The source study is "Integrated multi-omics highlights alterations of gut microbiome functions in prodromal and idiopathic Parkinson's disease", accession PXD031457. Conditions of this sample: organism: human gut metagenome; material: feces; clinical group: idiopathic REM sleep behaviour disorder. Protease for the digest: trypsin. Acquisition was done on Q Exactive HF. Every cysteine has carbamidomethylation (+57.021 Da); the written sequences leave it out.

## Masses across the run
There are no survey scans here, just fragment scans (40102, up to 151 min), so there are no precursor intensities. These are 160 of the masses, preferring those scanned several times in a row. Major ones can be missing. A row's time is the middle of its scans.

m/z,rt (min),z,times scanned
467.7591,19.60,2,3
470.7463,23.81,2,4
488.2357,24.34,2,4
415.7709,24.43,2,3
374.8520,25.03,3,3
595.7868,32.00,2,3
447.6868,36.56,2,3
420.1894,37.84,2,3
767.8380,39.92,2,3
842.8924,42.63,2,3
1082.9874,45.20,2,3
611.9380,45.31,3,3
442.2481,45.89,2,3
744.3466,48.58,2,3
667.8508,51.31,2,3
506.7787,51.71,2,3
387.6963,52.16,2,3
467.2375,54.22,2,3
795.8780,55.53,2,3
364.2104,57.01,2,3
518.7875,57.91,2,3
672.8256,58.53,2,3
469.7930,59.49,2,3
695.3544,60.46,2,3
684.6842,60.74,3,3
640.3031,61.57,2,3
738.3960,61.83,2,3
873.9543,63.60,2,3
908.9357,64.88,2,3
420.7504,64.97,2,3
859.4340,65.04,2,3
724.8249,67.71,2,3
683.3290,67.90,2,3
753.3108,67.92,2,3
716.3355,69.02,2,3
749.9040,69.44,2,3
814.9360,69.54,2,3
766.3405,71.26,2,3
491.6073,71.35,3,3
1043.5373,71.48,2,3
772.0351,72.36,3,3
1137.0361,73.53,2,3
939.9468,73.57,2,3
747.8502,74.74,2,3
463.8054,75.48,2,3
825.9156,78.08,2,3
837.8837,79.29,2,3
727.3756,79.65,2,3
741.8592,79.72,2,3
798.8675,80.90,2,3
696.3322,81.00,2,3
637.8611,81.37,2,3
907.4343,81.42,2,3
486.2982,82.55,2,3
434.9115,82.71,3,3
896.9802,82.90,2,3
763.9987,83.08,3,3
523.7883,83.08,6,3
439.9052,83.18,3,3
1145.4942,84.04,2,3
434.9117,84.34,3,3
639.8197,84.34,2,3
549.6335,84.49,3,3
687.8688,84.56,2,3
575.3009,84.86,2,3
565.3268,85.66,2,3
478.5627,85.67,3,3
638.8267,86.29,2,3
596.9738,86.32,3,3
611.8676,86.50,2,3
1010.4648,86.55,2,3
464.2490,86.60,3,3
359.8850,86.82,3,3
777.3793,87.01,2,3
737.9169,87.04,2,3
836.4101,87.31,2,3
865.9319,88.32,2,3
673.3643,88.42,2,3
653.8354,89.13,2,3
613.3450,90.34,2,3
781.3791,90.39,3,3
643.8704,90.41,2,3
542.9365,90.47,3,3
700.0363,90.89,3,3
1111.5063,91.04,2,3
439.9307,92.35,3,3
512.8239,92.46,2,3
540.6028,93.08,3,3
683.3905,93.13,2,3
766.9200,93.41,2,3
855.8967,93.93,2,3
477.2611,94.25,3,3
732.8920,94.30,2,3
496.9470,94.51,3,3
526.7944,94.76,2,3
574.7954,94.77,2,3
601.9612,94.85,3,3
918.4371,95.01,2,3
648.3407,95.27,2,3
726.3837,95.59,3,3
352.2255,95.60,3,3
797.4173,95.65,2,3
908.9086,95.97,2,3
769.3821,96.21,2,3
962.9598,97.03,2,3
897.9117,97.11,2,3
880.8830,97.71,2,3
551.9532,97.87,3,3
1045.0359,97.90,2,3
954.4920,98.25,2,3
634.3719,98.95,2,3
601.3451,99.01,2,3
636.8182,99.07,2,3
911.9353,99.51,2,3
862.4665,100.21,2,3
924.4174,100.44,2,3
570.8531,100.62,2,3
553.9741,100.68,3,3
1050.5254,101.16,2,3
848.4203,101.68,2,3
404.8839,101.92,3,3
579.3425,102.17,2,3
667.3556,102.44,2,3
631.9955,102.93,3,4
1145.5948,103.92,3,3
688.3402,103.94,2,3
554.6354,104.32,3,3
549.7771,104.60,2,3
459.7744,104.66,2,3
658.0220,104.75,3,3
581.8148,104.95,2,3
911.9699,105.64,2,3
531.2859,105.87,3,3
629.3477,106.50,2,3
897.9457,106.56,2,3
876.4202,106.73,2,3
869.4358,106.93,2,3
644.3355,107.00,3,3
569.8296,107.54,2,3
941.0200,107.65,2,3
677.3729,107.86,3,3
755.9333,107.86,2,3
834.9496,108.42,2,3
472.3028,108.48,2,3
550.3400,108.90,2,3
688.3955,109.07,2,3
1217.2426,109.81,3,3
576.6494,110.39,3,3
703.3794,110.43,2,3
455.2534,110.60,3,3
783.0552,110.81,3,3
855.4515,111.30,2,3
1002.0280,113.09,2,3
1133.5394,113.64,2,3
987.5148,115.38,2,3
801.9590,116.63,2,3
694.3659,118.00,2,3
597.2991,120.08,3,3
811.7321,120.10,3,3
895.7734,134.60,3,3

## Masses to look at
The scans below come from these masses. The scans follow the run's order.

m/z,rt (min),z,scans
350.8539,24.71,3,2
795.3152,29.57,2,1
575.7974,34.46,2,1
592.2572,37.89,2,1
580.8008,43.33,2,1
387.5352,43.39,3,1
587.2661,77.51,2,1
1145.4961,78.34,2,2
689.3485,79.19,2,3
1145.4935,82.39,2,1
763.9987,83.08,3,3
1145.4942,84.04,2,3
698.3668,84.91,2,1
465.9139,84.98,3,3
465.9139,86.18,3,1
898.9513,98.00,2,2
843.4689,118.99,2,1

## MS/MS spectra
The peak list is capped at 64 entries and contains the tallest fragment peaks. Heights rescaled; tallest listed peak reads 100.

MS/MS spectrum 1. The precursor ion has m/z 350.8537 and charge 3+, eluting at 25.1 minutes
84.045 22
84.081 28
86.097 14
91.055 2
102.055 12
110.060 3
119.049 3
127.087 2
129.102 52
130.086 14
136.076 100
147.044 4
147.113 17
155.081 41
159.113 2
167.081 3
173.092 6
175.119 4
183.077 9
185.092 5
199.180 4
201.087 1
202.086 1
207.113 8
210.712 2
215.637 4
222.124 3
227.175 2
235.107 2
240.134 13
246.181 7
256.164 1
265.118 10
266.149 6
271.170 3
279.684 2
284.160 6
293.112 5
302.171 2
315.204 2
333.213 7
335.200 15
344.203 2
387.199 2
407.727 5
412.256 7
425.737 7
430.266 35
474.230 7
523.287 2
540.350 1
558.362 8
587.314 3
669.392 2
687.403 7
Assigned peaks: 136.076 = immonium Y, 129.102 = y1-H2O, 84.081 = immonium K-NH3, 84.045 = immonium E-H2O, 147.113 = y1, 335.200 = y7-H2O^2, 86.097 = immonium L/I, 130.086 = y1-NH3, 102.055 = a1, 265.118 = int YE-CO, 183.077 = b2-H2O, 207.113 = int AY-CO, 558.362 = y6, 425.737 = y8^2, 687.403 = y7, 284.160 = y8^3, 173.092 = a2, 293.112 = int YE, 199.180 = int LI-CO, 271.170 = y6-NH3^2, 669.392 = y7-H2O, 344.203 = y7^2, 159.113 = y3^2, 227.175 = int LI, 235.107 = int AY, 279.684 = y6^2, 201.087 = b2
Top hit: EAYEAGLIGK, 98%

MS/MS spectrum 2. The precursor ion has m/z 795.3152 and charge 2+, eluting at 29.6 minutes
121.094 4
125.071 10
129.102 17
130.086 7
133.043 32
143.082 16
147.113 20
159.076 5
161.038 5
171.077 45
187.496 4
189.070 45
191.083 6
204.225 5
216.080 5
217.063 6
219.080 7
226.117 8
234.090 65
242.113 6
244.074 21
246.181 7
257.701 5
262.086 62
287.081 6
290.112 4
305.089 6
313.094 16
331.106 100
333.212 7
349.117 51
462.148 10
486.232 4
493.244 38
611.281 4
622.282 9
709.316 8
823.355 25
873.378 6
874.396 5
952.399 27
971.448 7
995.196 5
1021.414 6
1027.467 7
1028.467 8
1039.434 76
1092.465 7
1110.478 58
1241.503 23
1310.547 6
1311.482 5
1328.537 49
Assigned peaks: 331.106 = b3-H2O, 1039.434 = y9, 234.090 = a2, 262.086 = b2, 1110.478 = y10, 349.117 = b3, 1328.537 = y12, 493.244 = y4, 133.043 = a1, 952.399 = y8, 823.355 = y7, 1241.503 = y11, 244.074 = b2-H2O, 147.113 = y1, 129.102 = y1-H2O, 462.148 = b4-H2O, 622.282 = y5, 709.316 = y6, 333.212 = y3, 1092.465 = y10-H2O, 219.080 = int SM, 246.181 = y2, 130.086 = y1-NH3, 191.083 = int SM-CO, 1021.414 = y9-H2O, 1310.547 = y12-H2O, 159.076 = int AS
Top hit: CTSMASENSECSVK, 99%

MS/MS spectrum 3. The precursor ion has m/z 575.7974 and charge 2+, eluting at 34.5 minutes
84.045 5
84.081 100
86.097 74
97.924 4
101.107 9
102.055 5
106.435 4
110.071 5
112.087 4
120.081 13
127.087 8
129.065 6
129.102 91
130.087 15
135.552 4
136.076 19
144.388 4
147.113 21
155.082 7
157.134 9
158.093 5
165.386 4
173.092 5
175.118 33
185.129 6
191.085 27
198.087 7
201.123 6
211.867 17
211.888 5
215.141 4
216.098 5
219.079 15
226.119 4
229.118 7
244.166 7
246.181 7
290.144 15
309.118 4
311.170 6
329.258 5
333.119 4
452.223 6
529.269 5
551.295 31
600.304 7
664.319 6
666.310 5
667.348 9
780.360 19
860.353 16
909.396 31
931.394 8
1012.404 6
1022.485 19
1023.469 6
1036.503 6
Assigned peaks: 84.081 = immonium K-NH3, 86.097 = immonium L/I, 175.118 = y1, 909.396 = y8, 551.295 = y5, 780.360 = y7, 1022.485 = y9, 120.081 = immonium F, 101.107 = a1, 600.304 = b5, 84.045 = immonium E-H2O, 666.310 = y6, 158.093 = y1-NH3, 102.055 = immonium E, 112.087 = immonium R-NH3
Top hit: KLENN[+0.9840]GFATR, 98%

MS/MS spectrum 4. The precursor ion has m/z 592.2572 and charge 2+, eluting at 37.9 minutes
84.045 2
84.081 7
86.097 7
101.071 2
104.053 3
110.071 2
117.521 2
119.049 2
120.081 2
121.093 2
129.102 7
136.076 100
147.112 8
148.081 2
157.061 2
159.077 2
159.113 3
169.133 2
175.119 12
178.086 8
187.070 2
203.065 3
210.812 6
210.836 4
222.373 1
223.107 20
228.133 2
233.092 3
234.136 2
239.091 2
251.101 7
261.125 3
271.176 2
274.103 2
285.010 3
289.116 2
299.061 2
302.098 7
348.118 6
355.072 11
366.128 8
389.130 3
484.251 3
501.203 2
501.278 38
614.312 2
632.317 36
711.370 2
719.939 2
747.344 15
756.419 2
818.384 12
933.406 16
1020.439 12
Assigned peaks: 136.076 = immonium Y, 501.278 = y5, 632.317 = y6, 223.107 = a2, 933.406 = y9, 747.344 = y7, 175.119 = y1, 1020.439 = y10, 818.384 = y8, 366.128 = b3, 302.098 = int DAD, 251.101 = b2, 348.118 = b3-H2O, 389.130 = int SDAD, 104.053 = immonium M, 203.065 = int SD, 484.251 = y5-NH3, 233.092 = b2-H2O, 614.312 = y6-H2O, 274.103 = int SDA, 159.077 = int AS, 187.070 = int DA
Top hit: YSDADMPASAR, 99%

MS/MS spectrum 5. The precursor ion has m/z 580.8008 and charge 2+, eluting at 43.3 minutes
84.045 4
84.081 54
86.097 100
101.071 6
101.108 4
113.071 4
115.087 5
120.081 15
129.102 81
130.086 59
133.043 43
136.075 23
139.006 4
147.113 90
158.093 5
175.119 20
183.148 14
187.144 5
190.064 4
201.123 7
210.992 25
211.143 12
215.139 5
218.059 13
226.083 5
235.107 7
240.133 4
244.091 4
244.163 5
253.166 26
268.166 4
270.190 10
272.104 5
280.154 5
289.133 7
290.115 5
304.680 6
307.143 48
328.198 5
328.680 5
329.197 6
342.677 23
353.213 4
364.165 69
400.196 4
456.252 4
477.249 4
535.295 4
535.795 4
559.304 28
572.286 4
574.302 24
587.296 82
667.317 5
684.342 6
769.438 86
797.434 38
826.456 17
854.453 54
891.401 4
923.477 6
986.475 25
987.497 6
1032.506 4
Assigned peaks: 86.097 = immonium L/I, 147.113 = y1, 769.438 = a7, 587.296 = b5, 129.102 = y1-H2O, 364.165 = y3, 130.086 = y1-NH3, 84.081 = immonium K-NH3, 854.453 = b8, 307.143 = y2, 133.043 = immonium C(cam), 797.434 = b7, 559.304 = a5, 253.166 = b2-NH3, 574.302 = y5, 342.677 = b6^2, 826.456 = a8, 183.148 = int PI-CO, 218.059 = int GC, 211.143 = int PI, 270.190 = b2, 289.133 = y2-H2O, 684.342 = b6, 290.115 = y2-NH3, 667.317 = b6-NH3, 84.045 = immonium E-H2O, 190.064 = int GC-CO, 268.166 = int PIG, 572.286 = precursor-NH3^2, 891.401 = y8, 477.249 = y4, 456.252 = b4, 101.108 = immonium K
Top hit: IREGMPIGCK, 99%

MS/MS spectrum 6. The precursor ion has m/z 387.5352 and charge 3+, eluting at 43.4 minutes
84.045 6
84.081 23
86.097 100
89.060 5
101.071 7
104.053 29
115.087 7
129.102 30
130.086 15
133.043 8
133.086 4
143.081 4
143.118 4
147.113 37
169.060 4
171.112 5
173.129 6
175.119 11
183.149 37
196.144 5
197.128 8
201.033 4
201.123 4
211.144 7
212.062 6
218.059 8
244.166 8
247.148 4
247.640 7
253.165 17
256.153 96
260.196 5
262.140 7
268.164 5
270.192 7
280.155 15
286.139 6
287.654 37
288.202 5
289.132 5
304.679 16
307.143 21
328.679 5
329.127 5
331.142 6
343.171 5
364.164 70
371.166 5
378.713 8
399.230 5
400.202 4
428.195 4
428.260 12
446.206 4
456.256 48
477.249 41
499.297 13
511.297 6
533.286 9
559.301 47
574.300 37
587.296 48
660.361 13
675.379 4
Same neutral mass as scan 5, at another charge and at about the same time. Shared peaks include scan 5's b2, b4, b5, y1, y2, y3, y4 and y5.
Assigned peaks: 86.097 = immonium L/I, 364.164 = y3, 456.256 = b4, 587.296 = b5, 559.301 = a5, 477.249 = y4, 287.654 = y5^2, 147.113 = y1, 183.149 = int PI-CO, 574.300 = y5, 129.102 = y1-H2O, 104.053 = immonium M, 84.081 = immonium K-NH3, 307.143 = y2, 253.165 = b2-NH3, 130.086 = y1-NH3, 428.260 = a4, 218.059 = int GC, 133.043 = immonium C(cam), 211.144 = int PI, 270.192 = b2, 84.045 = immonium E-H2O, 331.142 = int IGC, 399.230 = b3, 343.171 = int REG, 171.112 = int IG, 268.164 = int PIG, 289.132 = y2-H2O, 143.118 = int IG-CO, 446.206 = y8^2, 428.195 = int PIGC
Top hit: IREGMPIGCK, 99%

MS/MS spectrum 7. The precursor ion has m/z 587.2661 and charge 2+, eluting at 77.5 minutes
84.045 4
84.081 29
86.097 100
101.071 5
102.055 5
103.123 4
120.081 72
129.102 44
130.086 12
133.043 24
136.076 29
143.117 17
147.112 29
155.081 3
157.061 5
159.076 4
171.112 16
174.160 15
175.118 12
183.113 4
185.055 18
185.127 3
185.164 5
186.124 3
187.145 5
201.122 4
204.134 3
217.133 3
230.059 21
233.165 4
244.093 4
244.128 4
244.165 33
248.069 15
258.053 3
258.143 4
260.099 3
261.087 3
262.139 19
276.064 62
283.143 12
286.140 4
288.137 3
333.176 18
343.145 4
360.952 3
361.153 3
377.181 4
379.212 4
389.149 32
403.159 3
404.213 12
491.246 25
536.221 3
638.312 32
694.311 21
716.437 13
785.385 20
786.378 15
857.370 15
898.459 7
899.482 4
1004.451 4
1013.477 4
Assigned peaks: 86.097 = immonium L/I, 120.081 = immonium F, 276.064 = b2, 129.102 = y1-H2O, 389.149 = b3, 638.312 = y6, 84.081 = immonium K-NH3, 147.112 = y1, 491.246 = y5, 133.043 = a1, 785.385 = y7, 262.139 = y2, 333.176 = y3, 248.069 = a2, 130.086 = y1-NH3, 404.213 = y4, 898.459 = y8, 244.128 = y2-H2O, 1013.477 = y9, 377.181 = int FSAA, 159.076 = int SA, 361.153 = a3, 258.053 = b2-H2O, 536.221 = b4
Top hit: CDIFFSAADK, 50%; CDLFFSAADK, 50%
The sequence fits with Ile and with Leu.

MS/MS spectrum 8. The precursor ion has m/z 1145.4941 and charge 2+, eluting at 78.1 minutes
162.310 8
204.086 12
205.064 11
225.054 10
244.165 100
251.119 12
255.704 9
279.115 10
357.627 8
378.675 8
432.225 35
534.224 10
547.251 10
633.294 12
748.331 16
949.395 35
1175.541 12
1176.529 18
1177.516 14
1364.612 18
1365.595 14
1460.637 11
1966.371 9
Assigned peaks: 244.165 = y2, 949.395 = y9, 432.225 = y4, 1364.612 = y14, 1176.529 = y12, 748.331 = y7, 251.119 = a2, 205.064 = int M[+15.9949]G, 1460.637 = y15-H2O, 279.115 = b2, 547.251 = y5
Top hit: MFSEM[+15.9949]GLNSTGGLSNNSN[+0.9840]GMPK, 85%

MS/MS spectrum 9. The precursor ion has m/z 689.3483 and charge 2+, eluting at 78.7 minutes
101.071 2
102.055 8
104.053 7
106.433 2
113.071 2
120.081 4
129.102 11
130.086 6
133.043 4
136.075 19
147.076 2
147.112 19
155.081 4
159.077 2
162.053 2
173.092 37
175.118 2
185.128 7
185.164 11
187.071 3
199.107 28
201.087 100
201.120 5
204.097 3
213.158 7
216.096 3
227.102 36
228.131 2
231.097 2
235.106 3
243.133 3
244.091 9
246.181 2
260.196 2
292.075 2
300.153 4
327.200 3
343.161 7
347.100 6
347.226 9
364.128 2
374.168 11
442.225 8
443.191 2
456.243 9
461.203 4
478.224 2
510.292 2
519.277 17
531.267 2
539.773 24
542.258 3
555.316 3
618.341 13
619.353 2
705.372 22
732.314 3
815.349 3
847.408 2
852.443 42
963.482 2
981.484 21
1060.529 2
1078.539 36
Assigned peaks: 201.087 = b2, 852.443 = y8, 173.092 = a2, 1078.539 = y10, 227.102 = int PE, 199.107 = int PE-CO, 539.773 = y10^2, 705.372 = y7, 981.484 = y9, 147.112 = y1, 519.277 = y5, 618.341 = y6, 129.102 = y1-H2O, 374.168 = int PEF, 347.226 = y3, 102.055 = immonium E, 130.086 = y1-NH3, 120.081 = immonium F, 461.203 = int PEFS, 300.153 = b3, 235.106 = int FS, 963.482 = y9-H2O, 1060.529 = y10-H2O, 246.181 = y2
Top hit: AEVPEFSVGDTVK, 99%

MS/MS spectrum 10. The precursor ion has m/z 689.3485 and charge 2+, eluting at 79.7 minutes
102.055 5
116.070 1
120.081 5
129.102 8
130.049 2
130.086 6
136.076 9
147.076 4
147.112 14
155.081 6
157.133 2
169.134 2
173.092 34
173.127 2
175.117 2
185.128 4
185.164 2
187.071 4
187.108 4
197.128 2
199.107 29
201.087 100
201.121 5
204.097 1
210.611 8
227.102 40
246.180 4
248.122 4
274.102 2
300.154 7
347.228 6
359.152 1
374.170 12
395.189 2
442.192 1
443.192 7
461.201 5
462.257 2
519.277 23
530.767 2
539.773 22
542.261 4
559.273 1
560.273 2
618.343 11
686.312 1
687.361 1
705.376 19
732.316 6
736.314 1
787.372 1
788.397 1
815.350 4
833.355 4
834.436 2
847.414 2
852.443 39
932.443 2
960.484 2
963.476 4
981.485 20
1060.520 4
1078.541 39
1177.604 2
The same precursor as scan 9. Recurring here: that scan's y3, y5, y6, y7, y8, y9, y10 and y10^2.
Assigned peaks: 201.087 = b2, 227.102 = int PE, 1078.541 = y10, 852.443 = y8, 173.092 = a2, 199.107 = int PE-CO, 519.277 = y5, 539.773 = y10^2, 981.485 = y9, 705.376 = y7, 147.112 = y1, 374.170 = int PEF, 618.343 = y6, 129.102 = y1-H2O, 300.154 = b3, 130.086 = y1-NH3, 347.228 = y3, 120.081 = immonium F, 461.201 = int PEFS, 102.055 = immonium E, 201.121 = int TV, 963.476 = y9-H2O, 1060.520 = y10-H2O, 187.108 = int SV, 246.180 = y2, 530.767 = y10-H2O^2, 834.436 = y8-H2O, 169.134 = int VP-CO, 560.273 = int PEFSV, 1177.604 = y11, 197.128 = int VP, 173.127 = int TV-CO, 462.257 = y4, 274.102 = int GDT, 359.152 = int SVGD, 687.361 = y7-H2O
Top hit: AEVPEFSVGDTVK, 99%

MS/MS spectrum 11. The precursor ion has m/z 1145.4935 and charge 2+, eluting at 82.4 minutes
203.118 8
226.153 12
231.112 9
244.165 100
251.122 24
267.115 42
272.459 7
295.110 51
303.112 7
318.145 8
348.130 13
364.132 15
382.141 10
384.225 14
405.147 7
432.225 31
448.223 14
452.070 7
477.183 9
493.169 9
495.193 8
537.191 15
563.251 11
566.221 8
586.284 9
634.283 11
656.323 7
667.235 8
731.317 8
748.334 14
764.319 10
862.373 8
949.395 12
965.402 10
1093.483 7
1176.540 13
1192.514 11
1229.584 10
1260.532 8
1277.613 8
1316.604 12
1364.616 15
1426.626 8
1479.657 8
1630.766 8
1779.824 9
The same precursor as scan 8, but 4 min later. A modification may sit on another residue here, which would move the fragments between the two sites. The peaks in common include scan 8's y2, y4, y7, y9, y12 and y14.
Assigned peaks: 244.165 = y2, 295.110 = b2, 267.115 = a2, 432.225 = y4, 1364.616 = y14, 364.132 = b3-H2O, 748.334 = y7, 1176.540 = y12, 949.395 = y9, 226.153 = y2-H2O, 634.283 = y6, 382.141 = b3, 493.169 = b4-H2O, 231.112 = b2-CH4SO, 1779.824 = y18, 318.145 = b3-CH4SO, 731.317 = y7-NH3, 862.373 = y8, 1260.532 = y13-NH3, 1630.766 = y17-H2O, 495.193 = int FSEM
Top hit: M[+15.9949]FSEMGLNSTGGLSNNSN[+0.9840]GMPK, 98%

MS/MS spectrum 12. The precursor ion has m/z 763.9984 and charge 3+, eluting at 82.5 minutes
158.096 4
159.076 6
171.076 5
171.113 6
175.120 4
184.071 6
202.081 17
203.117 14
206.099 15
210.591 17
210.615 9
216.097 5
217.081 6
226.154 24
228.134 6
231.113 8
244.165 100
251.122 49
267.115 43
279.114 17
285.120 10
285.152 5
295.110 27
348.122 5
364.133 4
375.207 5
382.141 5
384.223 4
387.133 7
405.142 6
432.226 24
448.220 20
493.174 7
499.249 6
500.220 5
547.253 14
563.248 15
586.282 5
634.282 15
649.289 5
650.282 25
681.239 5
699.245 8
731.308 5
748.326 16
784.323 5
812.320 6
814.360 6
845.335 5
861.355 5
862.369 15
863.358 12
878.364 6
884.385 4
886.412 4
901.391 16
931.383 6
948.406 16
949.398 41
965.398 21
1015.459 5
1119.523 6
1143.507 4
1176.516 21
Same neutral mass as scan 8, in a different charge state, but 4 min later. A modification may sit on another residue here, which would move the fragments between the two sites. The peaks in common include scan 8's y2, y4, y5, y7, y9 and y12.
Assigned peaks: 244.165 = y2, 267.115 = a2, 949.398 = y9, 295.110 = b2, 226.154 = y2-H2O, 432.226 = y4, 1176.516 = y12, 202.081 = int NS, 748.326 = y7, 634.282 = y6, 862.369 = y8, 547.253 = y5, 231.113 = b2-CH4SO, 699.245 = b6, 493.174 = b4-H2O, 228.134 = int LN, 159.076 = int TG, 184.071 = int NS-H2O, 931.383 = y9-H2O, 812.320 = b7, 171.113 = int GL, 217.081 = int SE, 405.142 = int SEMG, 216.097 = int TGG, 382.141 = b3, 285.152 = int GLN, 375.207 = y3, 845.335 = y8-NH3, 681.239 = b6-H2O, 731.308 = y7-NH3, 348.122 = int SEM, 364.133 = b3-H2O
Top hit: M[+15.9949]FSEMGLNSTGGLSNNSN[+0.9840]GMPK, 99%

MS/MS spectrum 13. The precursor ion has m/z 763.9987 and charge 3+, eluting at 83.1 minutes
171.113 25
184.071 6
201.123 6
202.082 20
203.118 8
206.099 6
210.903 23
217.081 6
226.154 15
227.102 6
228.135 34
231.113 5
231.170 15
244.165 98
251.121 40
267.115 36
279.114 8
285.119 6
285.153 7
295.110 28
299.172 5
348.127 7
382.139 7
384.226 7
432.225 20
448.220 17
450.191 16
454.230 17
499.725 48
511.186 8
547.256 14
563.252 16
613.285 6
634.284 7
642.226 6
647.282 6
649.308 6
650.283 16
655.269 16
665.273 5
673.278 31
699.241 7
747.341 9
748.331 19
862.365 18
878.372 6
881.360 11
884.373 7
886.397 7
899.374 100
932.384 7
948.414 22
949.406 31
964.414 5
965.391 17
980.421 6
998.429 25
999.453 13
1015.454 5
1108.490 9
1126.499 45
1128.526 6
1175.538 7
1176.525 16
The same neutral mass as scan 8, in a different charge state, but 5 min later. A modification may sit on another residue here, which would move the fragments between the two sites. Shared peaks include scan 8's y2, y4, y5, y7, y9 and y12.
Assigned peaks: 244.165 = y2, 267.115 = a2, 228.135 = int GGL, 949.406 = y9, 295.110 = b2, 998.429 = y20^2, 432.225 = y4, 748.331 = y7, 862.365 = y8, 1176.525 = y12, 226.154 = y2-H2O, 547.256 = y5, 511.186 = b4, 699.241 = b6, 382.139 = b3, 932.384 = y9-NH3, 285.153 = int GLN, 634.284 = y6, 642.226 = b5, 231.113 = b2-CH4SO
Top hit: M[+15.9949]FSEMGLNSTGGLSNNSN[+0.9840]GMPK, 98%

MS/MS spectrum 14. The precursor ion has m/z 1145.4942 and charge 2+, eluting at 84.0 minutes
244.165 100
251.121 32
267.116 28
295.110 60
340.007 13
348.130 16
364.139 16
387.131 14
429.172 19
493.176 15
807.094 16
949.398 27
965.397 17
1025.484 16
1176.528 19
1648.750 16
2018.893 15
Assigned peaks: 244.165 = y2, 295.110 = b2, 267.116 = a2, 949.398 = y9, 1176.528 = y12, 1648.750 = y17, 493.176 = b4-H2O
Top hit: M[+15.9949]FSEMGLNSTGGLSNNSN[+0.9840]GMPK, 40%; M[+15.9949]FSEMGLNSTGGLSN[+0.9840]NSNGMPK, 10%; M[+15.9949]FSEMGLNSTGGLSNN[+0.9840]SNGMPK, 10%
Same sequence; the site is what is uncertain.

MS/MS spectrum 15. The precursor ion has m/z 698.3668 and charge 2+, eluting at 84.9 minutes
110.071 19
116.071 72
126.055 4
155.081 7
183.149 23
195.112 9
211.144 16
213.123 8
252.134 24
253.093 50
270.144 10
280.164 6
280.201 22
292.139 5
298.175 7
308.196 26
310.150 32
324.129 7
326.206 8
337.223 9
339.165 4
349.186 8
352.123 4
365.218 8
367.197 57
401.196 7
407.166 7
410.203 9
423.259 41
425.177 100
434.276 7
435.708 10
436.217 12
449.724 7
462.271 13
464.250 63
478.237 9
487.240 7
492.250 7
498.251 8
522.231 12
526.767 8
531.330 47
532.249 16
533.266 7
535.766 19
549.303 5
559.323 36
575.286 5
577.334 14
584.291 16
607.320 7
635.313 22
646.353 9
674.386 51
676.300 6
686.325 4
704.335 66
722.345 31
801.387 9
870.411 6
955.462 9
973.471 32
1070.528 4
Assigned peaks: 425.177 = b4, 116.071 = y1, 704.335 = b7-H2O, 674.386 = y7, 253.093 = int HD, 423.259 = y4, 559.323 = int PPGPPI, 310.150 = b3, 973.471 = b10, 722.345 = b7, 308.196 = y3-H2O, 252.134 = int PPG, 635.313 = b6, 110.071 = immonium H, 535.766 = b11^2, 211.144 = y2-H2O, 584.291 = b12^2, 577.334 = y6, 462.271 = int PGPPI, 522.231 = b5, 801.387 = b8-H2O, 195.112 = int PP, 955.462 = b10-H2O, 478.237 = b10-H2O^2, 410.203 = b8^2, 349.186 = int PPGP, 326.206 = y3, 365.218 = int GPPI, 324.129 = int AHD, 155.081 = b2-H2O, 401.196 = b8-H2O^2, 607.320 = a6, 298.175 = int PIS, 449.724 = b9-H2O^2, 407.166 = b4-H2O, 487.240 = b10^2, 280.164 = int PIS-H2O, 549.303 = int PISPPG, 575.286 = b12-H2O^2, 292.139 = b3-H2O, 1070.528 = b11, 339.165 = int SPPG
Top hit: TAHDPISPPGPPIP, 99%

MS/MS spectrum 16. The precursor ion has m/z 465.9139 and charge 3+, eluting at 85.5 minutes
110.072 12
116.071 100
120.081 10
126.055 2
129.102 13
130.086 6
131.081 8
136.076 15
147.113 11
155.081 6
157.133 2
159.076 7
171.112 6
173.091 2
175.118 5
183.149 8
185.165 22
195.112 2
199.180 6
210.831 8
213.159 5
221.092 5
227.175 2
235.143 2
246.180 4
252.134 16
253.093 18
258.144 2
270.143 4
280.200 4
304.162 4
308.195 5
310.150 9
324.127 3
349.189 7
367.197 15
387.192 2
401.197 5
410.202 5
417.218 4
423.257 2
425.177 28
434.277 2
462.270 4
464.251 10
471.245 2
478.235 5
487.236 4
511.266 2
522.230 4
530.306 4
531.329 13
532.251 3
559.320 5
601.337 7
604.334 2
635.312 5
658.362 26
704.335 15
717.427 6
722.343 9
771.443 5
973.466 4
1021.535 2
Same neutral mass as scan 15, at another charge. The peaks in common include that scan's b5, b6, b7, b8^2, b10, b10^2, y1 and y4.
Assigned peaks: 116.071 = y1, 425.177 = b4, 252.134 = int PPG, 704.335 = b7-H2O, 110.072 = immonium H, 310.150 = b3, 722.343 = b7, 155.081 = b2-H2O, 635.312 = b6, 401.197 = b8-H2O^2, 559.320 = int PPGPPI, 410.202 = b8^2, 478.235 = b10-H2O^2, 308.195 = y3-H2O, 522.230 = b5, 487.236 = b10^2, 462.270 = int PGPPI, 973.466 = b10, 324.127 = int AHD, 423.257 = y4, 173.091 = b2
Top hit: TAHDPISPPGPPIP, 99%

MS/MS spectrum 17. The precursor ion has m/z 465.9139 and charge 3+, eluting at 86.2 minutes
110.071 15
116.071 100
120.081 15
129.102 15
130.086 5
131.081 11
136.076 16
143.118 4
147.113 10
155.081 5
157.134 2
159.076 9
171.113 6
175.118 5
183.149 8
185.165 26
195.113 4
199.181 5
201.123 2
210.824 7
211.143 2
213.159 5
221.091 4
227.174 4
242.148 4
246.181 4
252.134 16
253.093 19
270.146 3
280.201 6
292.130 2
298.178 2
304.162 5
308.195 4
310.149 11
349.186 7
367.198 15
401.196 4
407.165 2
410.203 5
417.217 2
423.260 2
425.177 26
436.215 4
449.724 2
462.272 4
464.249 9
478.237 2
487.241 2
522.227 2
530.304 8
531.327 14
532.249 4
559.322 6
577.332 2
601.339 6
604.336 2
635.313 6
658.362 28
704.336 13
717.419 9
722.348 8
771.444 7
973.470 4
The same precursor as scan 16. Shared peaks include scan 16's b5, b6, b7, b8^2, b10, b10^2, y1 and y4.
Assigned peaks: 116.071 = y1, 425.177 = b4, 252.134 = int PPG, 110.071 = immonium H, 704.336 = b7-H2O, 310.149 = b3, 722.348 = b7, 349.186 = int PPGP, 559.322 = int PPGPPI, 635.313 = b6, 155.081 = b2-H2O, 410.203 = b8^2, 973.470 = b10, 462.272 = int PGPPI, 401.196 = b8-H2O^2, 308.195 = y3-H2O, 478.237 = b10-H2O^2, 423.260 = y4, 487.241 = b10^2, 211.143 = y2-H2O, 298.178 = int PIS, 449.724 = b9-H2O^2, 522.227 = b5, 407.165 = b4-H2O, 577.332 = y6
Top hit: TAHDPISPPGPPIP, 99%

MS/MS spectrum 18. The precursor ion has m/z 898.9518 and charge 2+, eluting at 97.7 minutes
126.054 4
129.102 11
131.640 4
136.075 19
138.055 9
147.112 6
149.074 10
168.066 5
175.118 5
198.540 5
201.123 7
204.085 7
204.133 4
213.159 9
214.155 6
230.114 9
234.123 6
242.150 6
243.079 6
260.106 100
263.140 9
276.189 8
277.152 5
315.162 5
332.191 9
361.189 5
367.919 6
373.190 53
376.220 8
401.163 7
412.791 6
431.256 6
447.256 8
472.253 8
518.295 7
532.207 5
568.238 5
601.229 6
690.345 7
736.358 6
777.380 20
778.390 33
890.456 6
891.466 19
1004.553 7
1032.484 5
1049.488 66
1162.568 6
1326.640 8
Assigned peaks: 260.106 = b2, 1049.488 = y10, 373.190 = b3, 136.075 = immonium Y, 129.102 = y1-H2O, 263.140 = int VY, 213.159 = int IV, 332.191 = y3, 472.253 = b4, 376.220 = int IVY, 518.295 = y5, 401.163 = int PSES, 147.112 = y1, 242.150 = int QI, 243.079 = b2-NH3, 431.256 = y4, 214.155 = int QI-CO, 736.358 = y7, 1162.568 = y11, 1032.484 = y10-NH3, 532.207 = int PSESM, 315.162 = y3-NH3, 277.152 = int YI, 204.133 = y2
Top hit: MQIVYIPSESMSVQGK, 99%

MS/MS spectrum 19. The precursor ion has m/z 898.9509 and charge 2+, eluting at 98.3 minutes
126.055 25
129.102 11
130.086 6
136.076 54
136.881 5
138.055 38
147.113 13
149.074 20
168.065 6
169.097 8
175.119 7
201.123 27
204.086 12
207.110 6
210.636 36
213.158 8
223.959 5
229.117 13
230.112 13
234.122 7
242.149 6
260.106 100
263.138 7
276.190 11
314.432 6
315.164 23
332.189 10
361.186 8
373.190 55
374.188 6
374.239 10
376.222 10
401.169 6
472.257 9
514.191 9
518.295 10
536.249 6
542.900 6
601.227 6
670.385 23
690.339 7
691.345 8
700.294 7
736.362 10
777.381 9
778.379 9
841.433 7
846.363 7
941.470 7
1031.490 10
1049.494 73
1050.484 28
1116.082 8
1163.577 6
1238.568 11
Same precursor as scan 18. Shared peaks include that scan's b2, b3, b4, y1, y3, y5, y7 and y10.
Assigned peaks: 260.106 = b2, 1049.494 = y10, 373.190 = b3, 136.076 = immonium Y, 315.164 = y3-NH3, 147.113 = y1, 129.102 = y1-H2O, 736.362 = y7, 1031.490 = y10-H2O, 518.295 = y5, 376.222 = int IVY, 332.189 = y3, 472.257 = b4, 213.158 = int IV, 263.138 = int VY, 401.169 = int PSES, 242.149 = int QI, 130.086 = y1-NH3
Top hit: MQIVYIPSESMSVQGK, 99%

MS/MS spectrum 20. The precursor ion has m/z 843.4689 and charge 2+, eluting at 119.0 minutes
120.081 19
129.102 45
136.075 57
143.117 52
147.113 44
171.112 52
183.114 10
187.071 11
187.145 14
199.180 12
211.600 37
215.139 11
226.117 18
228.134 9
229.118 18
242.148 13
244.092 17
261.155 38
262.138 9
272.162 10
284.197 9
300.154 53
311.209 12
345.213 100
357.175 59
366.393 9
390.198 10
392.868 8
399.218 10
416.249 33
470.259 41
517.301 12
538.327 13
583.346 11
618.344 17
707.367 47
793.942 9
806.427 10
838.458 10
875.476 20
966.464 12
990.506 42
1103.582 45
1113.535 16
Assigned peaks: 345.213 = y3, 300.154 = int IDA, 171.112 = b2, 143.117 = a2, 129.102 = y1-H2O, 1103.582 = y11, 147.113 = y1, 990.506 = y10, 470.259 = b5, 416.249 = y4, 875.476 = y9, 229.118 = int ID, 618.344 = y6, 517.301 = y5, 583.346 = b6, 187.071 = int DA, 399.218 = b4, 284.197 = b3
Top hit: GIIDAILDGSITTAPTK, 99%
Probable second peptide in the scan: ITNNMFCVGFLEGGK (2+, m/z 843.90): 215.139 = b2, 261.155 = y3, 390.198 = y4, 707.367 = y7, 966.464 = y9, 1113.535 = y10

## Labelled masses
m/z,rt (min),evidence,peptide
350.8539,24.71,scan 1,EAYEAGLIGK
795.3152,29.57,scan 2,CTSMASENSECSVK
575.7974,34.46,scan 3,KLENN[+0.9840]GFATR
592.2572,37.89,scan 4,YSDADMPASAR
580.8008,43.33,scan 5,IREGMPIGCK
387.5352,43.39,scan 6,IREGMPIGCK
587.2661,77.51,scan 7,CDIFFSAADK (I or L uncertain)
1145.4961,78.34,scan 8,MFSEM[+15.9949]GLNSTGGLSNNSN[+0.9840]GMPK
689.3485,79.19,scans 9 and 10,AEVPEFSVGDTVK
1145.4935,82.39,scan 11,M[+15.9949]FSEMGLNSTGGLSNNSN[+0.9840]GMPK
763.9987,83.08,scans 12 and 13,M[+15.9949]FSEMGLNSTGGLSNNSN[+0.9840]GMPK
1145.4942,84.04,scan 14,M[+15.9949]FSEMGLNSTGGLSNNSN[+0.9840]GMPK (only a guess)
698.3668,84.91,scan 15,TAHDPISPPGPPIP
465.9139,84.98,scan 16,TAHDPISPPGPPIP
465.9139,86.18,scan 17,TAHDPISPPGPPIP
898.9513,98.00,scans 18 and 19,MQIVYIPSESMSVQGK
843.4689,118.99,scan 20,GIIDAILDGSITTAPTK